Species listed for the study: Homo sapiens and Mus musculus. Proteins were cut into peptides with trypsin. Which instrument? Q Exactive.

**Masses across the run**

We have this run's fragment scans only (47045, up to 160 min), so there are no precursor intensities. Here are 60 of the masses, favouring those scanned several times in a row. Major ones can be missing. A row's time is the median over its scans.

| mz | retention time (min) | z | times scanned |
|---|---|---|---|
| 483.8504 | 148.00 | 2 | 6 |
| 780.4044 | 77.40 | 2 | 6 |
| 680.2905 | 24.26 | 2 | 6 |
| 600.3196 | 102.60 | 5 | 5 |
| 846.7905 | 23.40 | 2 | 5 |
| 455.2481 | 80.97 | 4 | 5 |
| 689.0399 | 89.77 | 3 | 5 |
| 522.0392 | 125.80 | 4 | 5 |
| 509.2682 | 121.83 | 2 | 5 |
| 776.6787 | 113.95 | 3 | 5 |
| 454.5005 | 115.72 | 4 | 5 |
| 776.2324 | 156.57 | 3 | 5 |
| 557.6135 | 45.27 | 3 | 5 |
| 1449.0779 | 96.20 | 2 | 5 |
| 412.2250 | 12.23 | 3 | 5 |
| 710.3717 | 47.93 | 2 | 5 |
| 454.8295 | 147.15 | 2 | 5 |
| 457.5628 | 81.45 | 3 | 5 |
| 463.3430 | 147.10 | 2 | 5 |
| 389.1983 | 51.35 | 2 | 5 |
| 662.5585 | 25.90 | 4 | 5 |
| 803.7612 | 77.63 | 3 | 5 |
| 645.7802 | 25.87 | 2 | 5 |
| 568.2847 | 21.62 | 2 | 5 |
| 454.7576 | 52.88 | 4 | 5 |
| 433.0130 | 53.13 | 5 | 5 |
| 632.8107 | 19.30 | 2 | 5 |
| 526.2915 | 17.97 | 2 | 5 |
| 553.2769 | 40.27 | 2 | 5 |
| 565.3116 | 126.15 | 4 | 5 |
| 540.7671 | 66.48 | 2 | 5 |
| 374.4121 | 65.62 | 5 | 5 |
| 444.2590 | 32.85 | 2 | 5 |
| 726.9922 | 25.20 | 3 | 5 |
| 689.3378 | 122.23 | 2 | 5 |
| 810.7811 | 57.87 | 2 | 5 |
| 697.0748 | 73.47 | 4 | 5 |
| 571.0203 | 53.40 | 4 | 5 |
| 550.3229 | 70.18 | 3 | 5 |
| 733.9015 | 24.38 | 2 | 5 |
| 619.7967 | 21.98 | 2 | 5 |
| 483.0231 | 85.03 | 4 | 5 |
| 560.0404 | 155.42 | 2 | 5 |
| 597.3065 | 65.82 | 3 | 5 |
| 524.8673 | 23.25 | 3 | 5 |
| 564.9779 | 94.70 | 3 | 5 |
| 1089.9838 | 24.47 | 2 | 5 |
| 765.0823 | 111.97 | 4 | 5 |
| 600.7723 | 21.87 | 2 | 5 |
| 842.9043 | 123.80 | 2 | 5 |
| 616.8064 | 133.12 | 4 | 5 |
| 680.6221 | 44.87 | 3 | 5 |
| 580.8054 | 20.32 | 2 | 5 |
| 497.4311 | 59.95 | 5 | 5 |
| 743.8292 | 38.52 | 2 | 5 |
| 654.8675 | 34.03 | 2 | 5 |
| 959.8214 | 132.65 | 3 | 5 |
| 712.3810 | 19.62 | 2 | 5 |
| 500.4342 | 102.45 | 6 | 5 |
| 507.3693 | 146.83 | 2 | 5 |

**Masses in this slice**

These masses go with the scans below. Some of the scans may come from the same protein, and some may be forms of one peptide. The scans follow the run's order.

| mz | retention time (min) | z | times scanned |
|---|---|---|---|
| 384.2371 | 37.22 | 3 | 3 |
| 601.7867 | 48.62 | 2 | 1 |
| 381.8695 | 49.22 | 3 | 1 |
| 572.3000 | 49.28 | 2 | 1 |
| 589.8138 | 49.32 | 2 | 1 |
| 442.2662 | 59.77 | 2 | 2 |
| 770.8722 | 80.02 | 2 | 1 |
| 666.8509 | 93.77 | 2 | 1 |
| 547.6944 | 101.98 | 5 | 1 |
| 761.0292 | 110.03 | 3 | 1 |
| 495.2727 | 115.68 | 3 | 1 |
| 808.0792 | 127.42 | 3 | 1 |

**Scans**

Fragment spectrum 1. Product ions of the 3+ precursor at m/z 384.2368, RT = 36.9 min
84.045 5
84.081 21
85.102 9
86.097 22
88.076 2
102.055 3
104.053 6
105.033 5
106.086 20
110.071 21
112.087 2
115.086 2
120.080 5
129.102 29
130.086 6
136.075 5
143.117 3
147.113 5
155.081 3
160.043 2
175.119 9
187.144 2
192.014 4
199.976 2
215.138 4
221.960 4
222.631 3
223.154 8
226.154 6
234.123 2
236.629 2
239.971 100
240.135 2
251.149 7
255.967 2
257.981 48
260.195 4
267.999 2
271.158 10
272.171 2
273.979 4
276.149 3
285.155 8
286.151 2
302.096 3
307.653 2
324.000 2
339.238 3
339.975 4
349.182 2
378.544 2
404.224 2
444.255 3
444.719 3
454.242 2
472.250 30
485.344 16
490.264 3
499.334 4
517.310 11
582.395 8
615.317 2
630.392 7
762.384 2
Hits:
  LRDSPPPKLK [very high, 99%]
Protein: Serine/threonine-protein kinase PAK 6 (PAK6, Q9NQU5)
Peaks accounted for:
- 84.081: imm(K-NH3)
- 86.097: imm(L/I)
- 112.087: imm(R-NH3)
- 129.102: y1-H2O
- 130.086: y1-NH3
- 147.113: y1
- 236.629: b4(2+)
- 260.195: y2
- 276.149: b5-H2O(2+)
- 285.155: b5(2+)
- 339.238: int PKL
- 444.255: a4
- 454.242: b4-H2O
- 472.250: b4
- 485.344: y4
- 582.395: y5

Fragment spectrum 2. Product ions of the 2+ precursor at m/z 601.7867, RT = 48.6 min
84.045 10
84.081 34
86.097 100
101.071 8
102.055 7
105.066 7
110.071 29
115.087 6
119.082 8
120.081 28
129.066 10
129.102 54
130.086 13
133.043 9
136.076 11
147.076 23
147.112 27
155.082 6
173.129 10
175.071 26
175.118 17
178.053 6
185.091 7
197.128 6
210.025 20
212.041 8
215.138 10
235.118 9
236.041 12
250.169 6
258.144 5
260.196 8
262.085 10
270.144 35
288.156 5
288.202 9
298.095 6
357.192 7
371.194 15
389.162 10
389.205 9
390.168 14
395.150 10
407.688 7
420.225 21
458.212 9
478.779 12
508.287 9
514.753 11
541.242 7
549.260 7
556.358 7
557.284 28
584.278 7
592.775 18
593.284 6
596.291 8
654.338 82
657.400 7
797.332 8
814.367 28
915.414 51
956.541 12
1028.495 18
Hits:
  SSLTC[Carbamidomethyl]PHC[Carbamidomethyl]LK [very high, 99%]
Protein: Ubiquitin carboxyl-terminal hydrolase 43 (USP43, Q70EL4)
Peaks accounted for:
- 84.081: imm(K-NH3)
- 86.097: imm(L/I)
- 110.071: imm(H)
- 129.102: y1-H2O
- 130.086: y1-NH3
- 133.043: imm(C(cam))
- 147.076: a2
- 147.112: y1
- 175.071: b2
- 197.128: int LT-H2O
- 215.138: int LT
- 235.118: int PH
- 260.196: y2
- 262.085: int TC[Carbamidomethyl]
- 270.144: b3-H2O
- 288.156: b3
- 298.095: int HC[Carbamidomethyl]
- 371.194: b4-H2O
- 389.205: b4
- 395.150: int C[Carbamidomethyl]PH
- 407.688: y6(2+)
- 420.225: y3
- 458.212: y7(2+)
- 514.753: y8(2+)
- 549.260: y9-H2O(2+)
- 557.284: y4
- 592.775: precursor-H2O(2+)
- 654.338: y5
- 814.367: y6
- 915.414: y7
- 1028.495: y8

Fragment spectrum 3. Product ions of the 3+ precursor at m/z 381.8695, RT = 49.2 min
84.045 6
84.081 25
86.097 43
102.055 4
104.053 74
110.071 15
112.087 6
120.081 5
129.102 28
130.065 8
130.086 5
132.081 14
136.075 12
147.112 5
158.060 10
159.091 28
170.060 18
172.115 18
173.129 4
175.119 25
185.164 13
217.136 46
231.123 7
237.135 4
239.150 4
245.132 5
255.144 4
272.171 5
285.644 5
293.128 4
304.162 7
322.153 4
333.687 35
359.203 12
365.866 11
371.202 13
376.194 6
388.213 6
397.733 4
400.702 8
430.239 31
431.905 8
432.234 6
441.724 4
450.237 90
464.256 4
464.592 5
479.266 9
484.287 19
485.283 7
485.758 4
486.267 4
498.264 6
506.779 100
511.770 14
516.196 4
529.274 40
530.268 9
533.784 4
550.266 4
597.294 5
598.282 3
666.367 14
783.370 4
Hits:
  MLVRDPQER [very high, 99%]
Protein: Serine/threonine-protein kinase PAK 6 (PAK6, Q9NQU5)
Peaks accounted for:
- 84.045: imm(E-H2O)
- 86.097: imm(L/I)
- 102.055: imm(E)
- 104.053: imm(M)
- 112.087: imm(R-NH3)
- 175.119: y1
- 217.136: a2
- 245.132: b2
- 304.162: y2
- 371.202: int VRD
- 376.194: precursor-NH3(3+)
- 400.702: y6(2+)
- 441.724: y7-NH3(2+)
- 450.237: y7(2+)
- 484.287: int LVRD
- 498.264: y8-NH3(2+)
- 506.779: y8(2+)
- 529.274: y4
- 783.370: y6-NH3

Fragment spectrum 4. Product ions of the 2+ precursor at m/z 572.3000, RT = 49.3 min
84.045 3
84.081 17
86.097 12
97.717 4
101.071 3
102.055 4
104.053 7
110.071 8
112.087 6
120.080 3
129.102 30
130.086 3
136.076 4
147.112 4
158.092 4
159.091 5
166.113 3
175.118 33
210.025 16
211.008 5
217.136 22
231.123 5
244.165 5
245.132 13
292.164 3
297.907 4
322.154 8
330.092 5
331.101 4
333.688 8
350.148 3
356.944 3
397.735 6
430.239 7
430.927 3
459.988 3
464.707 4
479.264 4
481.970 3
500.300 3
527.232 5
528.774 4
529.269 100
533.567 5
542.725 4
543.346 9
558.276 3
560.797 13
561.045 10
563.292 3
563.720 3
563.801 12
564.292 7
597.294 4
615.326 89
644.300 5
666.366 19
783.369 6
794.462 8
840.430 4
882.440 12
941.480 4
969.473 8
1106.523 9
Same neutral mass as scan 3, at another charge and at about the same time. The peaks in common include that scan's b2, y1 and y4.
Hits:
  MLVRDPQER [very high, 98%]
Protein: Serine/threonine-protein kinase PAK 6 (PAK6, Q9NQU5)
Peaks accounted for:
- 84.045: imm(E-H2O)
- 86.097: imm(L/I)
- 101.071: imm(Q)
- 102.055: imm(E)
- 104.053: imm(M)
- 112.087: imm(R-NH3)
- 158.092: y1-NH3
- 175.118: y1
- 217.136: a2
- 245.132: b2
- 500.300: b4
- 529.269: y4
- 563.292: precursor-H2O(2+)
- 615.326: b5
- 644.300: y5
- 783.369: y6-NH3
- 840.430: b7
- 882.440: y7-NH3
- 941.480: a8
- 969.473: b8

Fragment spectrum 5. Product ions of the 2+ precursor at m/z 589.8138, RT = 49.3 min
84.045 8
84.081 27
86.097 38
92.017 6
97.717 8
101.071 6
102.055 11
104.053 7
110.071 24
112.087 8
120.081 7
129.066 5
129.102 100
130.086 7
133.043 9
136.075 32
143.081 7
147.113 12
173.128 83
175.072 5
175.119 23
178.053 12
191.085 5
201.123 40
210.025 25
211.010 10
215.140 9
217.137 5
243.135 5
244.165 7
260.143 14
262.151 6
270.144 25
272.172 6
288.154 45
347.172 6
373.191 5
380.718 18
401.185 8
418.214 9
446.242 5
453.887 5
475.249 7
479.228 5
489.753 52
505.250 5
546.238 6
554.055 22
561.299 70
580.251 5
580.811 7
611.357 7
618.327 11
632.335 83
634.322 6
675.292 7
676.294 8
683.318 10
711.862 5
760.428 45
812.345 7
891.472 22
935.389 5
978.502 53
Hits:
  SISMKAPTTSR [very high, 99%]
Protein: Ubiquitin carboxyl-terminal hydrolase 43 (USP43, Q70EL4)
Peaks accounted for:
- 84.081: imm(K-NH3)
- 86.097: imm(L/I)
- 104.053: imm(M)
- 112.087: imm(R-NH3)
- 173.128: a2
- 175.119: y1
- 201.123: b2
- 260.143: int MK
- 262.151: y2
- 270.144: b3-H2O
- 288.154: b3
- 347.172: int SMK
- 380.718: y7(2+)
- 401.185: b4-H2O
- 418.214: int SMKA
- 446.242: y8(2+)
- 489.753: y9(2+)
- 561.299: y5
- 580.811: precursor-H2O(2+)
- 618.327: b6
- 632.335: y6
- 760.428: y7
- 891.472: y8
- 978.502: y9

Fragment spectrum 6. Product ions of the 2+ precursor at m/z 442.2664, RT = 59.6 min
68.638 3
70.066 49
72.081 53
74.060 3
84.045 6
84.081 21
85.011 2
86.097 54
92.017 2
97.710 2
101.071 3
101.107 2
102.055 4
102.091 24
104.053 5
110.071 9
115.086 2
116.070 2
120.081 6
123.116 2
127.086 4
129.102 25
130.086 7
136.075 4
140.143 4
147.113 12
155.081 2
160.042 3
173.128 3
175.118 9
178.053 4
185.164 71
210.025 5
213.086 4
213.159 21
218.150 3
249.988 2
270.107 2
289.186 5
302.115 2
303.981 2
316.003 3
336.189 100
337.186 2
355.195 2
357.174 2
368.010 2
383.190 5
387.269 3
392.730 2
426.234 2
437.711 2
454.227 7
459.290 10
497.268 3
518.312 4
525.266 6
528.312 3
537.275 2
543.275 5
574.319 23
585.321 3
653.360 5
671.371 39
Hits:
  VLPN[Deamidated]GLAAK [very high, 99%]
Protein: Serine/threonine-protein kinase PAK 6 (PAK6, Q9NQU5)
Peaks accounted for:
- 70.066: imm(P)
- 72.081: imm(V)
- 84.081: imm(K-NH3)
- 86.097: imm(L/I)
- 101.107: imm(K)
- 129.102: y1-H2O
- 130.086: y1-NH3
- 147.113: y1
- 185.164: a2
- 213.086: int PN[Deamidated]
- 213.159: b2
- 218.150: y2
- 270.107: int PN[Deamidated]G
- 289.186: y3
- 336.189: y7(2+)
- 357.174: int N[Deamidated]GLA
- 383.190: int LPN[Deamidated]G
- 392.730: y8(2+)
- 454.227: int PN[Deamidated]GLA
- 459.290: y5
- 525.266: int PN[Deamidated]GLAA
- 574.319: y6
- 671.371: y7

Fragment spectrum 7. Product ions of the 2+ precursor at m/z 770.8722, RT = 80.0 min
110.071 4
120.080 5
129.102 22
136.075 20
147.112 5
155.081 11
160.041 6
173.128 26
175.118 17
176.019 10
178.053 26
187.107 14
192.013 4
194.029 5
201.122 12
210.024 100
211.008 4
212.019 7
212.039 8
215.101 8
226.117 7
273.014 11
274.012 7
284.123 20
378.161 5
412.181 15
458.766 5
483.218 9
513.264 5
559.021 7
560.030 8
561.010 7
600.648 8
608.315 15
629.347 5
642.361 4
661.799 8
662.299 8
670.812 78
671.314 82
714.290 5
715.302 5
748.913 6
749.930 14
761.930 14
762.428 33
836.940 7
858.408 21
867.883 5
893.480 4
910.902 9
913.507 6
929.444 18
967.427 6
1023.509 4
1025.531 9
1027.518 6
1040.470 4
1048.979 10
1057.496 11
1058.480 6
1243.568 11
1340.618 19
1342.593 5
Hits:
  TVPGEQASYGTFQR [very high, 99%]
Protein: Ubiquitin carboxyl-terminal hydrolase 43 (USP43, Q70EL4)
Peaks accounted for:
- 120.080: imm(F)
- 136.075: imm(Y)
- 173.128: a2
- 175.118: y1
- 201.122: b2
- 284.123: int PGE
- 412.181: int PGEQ
- 483.218: int PGEQA
- 608.315: y5
- 662.299: y12-NH3(2+)
- 670.812: y12(2+)
- 671.314: y12(2+) M+1
- 858.408: y7
- 929.444: y8
- 1040.470: y9-NH3
- 1057.496: y9
- 1243.568: y11
- 1340.618: y12

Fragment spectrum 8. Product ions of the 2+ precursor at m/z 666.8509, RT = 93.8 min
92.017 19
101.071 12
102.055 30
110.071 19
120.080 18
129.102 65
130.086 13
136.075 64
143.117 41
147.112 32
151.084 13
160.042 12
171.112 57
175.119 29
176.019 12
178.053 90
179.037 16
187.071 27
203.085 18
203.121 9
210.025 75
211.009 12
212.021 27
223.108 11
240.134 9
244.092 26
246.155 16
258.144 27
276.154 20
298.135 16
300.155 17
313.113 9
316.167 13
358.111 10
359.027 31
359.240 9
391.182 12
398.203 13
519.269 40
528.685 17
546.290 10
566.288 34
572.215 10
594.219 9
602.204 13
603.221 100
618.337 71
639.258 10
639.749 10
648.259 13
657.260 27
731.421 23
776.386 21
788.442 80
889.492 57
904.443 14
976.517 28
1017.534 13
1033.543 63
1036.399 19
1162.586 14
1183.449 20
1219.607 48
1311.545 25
Hits:
  IGEGSTGIVC[Carbamidomethyl]LAR [very high, 99%]
Protein: Serine/threonine-protein kinase PAK 6 (PAK6, Q9NQU5)
Peaks accounted for:
- 102.055: imm(E)
- 143.117: a2
- 171.112: b2
- 175.119: y1
- 244.092: int GEG
- 246.155: y2
- 300.155: b3
- 359.240: y3
- 519.269: y4
- 618.337: y5
- 731.421: y6
- 788.442: y7
- 889.492: y8
- 976.517: y9
- 1033.543: y10
- 1162.586: y11
- 1219.607: y12

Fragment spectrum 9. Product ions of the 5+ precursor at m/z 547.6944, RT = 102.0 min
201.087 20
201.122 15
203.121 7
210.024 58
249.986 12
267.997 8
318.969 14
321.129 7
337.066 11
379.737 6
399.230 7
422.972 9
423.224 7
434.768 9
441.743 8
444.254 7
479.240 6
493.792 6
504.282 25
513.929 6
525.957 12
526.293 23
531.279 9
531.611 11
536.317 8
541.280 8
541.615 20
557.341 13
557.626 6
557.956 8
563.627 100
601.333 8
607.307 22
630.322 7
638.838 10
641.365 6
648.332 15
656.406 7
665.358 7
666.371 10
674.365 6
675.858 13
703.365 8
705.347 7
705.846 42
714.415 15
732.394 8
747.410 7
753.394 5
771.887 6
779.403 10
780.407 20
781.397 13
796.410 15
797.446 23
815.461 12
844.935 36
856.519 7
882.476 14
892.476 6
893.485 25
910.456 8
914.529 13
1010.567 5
Hits:
  KFDLPLTVMPSVEHEKPARPEGQK via the M+1 peak [high, 90%]
Protein: Ubiquitin carboxyl-terminal hydrolase 43 (USP43, Q70EL4)
Peaks accounted for:
- 399.230: b7-H2O(2+)
- 441.743: y8(2+)
- 504.282: b4
- 531.279: y14(3+)
- 531.611: y14(3+) M+1
- 563.627: y15(3+)
- 601.333: b5
- 607.307: y16(3+)
- 630.322: y11-NH3(2+)
- 638.838: y11(2+)
- 703.365: y12(2+)
- 714.415: b6
- 796.410: y14(2+)
- 797.446: b7-H2O
- 815.461: b7
- 844.935: y15(2+)
- 882.476: y8
- 910.456: y16(2+)
- 914.529: b8
- 1010.567: y9

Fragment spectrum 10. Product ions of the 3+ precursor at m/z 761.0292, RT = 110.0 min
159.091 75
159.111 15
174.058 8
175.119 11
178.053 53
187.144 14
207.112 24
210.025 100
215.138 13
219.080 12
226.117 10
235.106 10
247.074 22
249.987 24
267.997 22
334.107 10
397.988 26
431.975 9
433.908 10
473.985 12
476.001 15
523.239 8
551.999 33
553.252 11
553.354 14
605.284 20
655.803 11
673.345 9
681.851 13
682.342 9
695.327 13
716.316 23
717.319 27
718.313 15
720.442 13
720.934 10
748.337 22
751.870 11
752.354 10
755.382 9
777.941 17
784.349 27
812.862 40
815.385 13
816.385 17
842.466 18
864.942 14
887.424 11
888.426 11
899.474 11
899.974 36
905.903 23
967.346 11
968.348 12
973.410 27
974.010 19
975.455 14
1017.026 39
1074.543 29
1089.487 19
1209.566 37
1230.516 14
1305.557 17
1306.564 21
Hits: no confident match

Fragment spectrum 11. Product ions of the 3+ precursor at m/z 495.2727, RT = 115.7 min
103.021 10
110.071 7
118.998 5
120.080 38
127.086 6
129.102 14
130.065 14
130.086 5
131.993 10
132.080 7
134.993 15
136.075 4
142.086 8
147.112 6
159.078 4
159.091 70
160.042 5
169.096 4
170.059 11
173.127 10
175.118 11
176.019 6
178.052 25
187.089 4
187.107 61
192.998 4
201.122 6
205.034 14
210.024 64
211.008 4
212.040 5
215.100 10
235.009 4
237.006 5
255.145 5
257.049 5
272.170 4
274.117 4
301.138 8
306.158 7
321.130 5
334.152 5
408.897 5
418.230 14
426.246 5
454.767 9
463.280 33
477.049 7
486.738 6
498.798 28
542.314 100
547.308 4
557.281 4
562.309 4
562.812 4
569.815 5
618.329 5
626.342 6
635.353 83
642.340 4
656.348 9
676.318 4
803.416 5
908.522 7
Hits:
  DVWSAPSSLRLPR [very high, 99%]
Protein: Ubiquitin carboxyl-terminal hydrolase 43 (USP43, Q70EL4)
Peaks accounted for:
- 159.091: imm(W)
- 169.096: int AP
- 173.127: int SL-CO
- 175.118: y1
- 187.107: a2
- 201.122: int SL
- 215.100: b2
- 255.145: y2-NH3
- 272.170: y2
- 274.117: int WS
- 454.767: y8-NH3(2+)
- 463.280: y8(2+)
- 498.798: y9(2+)
- 542.314: y10(2+)
- 626.342: y11-H2O(2+)
- 635.353: y11(2+)
- 908.522: y8-NH3

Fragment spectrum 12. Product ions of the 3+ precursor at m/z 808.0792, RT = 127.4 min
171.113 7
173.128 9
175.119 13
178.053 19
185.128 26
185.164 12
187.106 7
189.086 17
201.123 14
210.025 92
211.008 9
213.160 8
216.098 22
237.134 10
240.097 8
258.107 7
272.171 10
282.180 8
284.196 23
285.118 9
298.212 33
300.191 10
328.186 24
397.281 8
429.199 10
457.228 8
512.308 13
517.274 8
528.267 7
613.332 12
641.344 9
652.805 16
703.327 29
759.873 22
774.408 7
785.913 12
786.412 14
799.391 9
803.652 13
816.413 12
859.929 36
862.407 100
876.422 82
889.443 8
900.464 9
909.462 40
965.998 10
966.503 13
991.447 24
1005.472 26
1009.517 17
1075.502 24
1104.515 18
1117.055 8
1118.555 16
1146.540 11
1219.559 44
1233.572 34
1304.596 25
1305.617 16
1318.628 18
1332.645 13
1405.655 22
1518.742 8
Hits:
  STSQSIVSLLTGTAGEDEKSASPR via the M+1 peak [very high, 99%]
Protein: Ubiquitin carboxyl-terminal hydrolase 43 (USP43, Q70EL4)
Peaks accounted for:
- 175.119: y1
- 189.086: b2
- 258.107: b3-H2O
- 272.171: y2
- 282.180: int SIV-H2O
- 300.191: int SIV
- 517.274: y5
- 652.805: y13(2+)
- 703.327: y14(2+)
- 759.873: y15(2+)
- 774.408: y7
- 816.413: y16(2+)
- 859.929: y17(2+)
- 889.443: y8
- 900.464: y18-H2O(2+)
- 909.462: y18(2+)
- 965.998: y19(2+)
- 966.503: y19(2+) M+1
- 1009.517: y20(2+)
- 1075.502: y10
- 1117.055: y22(2+)
- 1146.540: y11
- 1304.596: y13
- 1405.655: y14
- 1518.742: y15

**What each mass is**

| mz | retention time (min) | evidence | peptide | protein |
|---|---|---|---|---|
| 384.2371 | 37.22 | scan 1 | LRDSPPPKLK | PAK6 |
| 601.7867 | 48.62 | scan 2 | SSLTC[Carbamidomethyl]PHC[Carbamidomethyl]LK | USP43 |
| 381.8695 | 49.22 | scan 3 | MLVRDPQER | PAK6 |
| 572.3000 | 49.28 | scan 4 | MLVRDPQER | PAK6 |
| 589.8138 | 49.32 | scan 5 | SISMKAPTTSR | USP43 |
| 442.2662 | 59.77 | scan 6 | VLPN[Deamidated]GLAAK | PAK6 |
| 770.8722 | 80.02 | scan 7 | TVPGEQASYGTFQR | USP43 |
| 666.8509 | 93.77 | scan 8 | IGEGSTGIVC[Carbamidomethyl]LAR | PAK6 |
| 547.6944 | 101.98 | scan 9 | KFDLPLTVMPSVEHEKPARPEGQK via the M+1 peak | USP43 |
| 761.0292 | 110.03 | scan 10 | unknown | - |
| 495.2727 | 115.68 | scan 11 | DVWSAPSSLRLPR | USP43 |
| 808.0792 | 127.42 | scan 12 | STSQSIVSLLTGTAGEDEKSASPR via the M+1 peak | USP43 |

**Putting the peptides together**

- Scans 1, 3, 4, 6 and 8: 4 peptides of Serine/threonine-protein kinase PAK 6 (PAK6, Q9NQU5). These scans cover residues 168-176, 413-425, 613-622 and 638-646 of its 681 residues.
- Scans 2, 5, 7, 9, 11 and 12: 6 peptides of Ubiquitin carboxyl-terminal hydrolase 43 (USP43, Q70EL4). These scans cover residues 248-257, 794-804, 844-867, 928-951, 1062-1074 and 1091-1104 of its 1123 residues.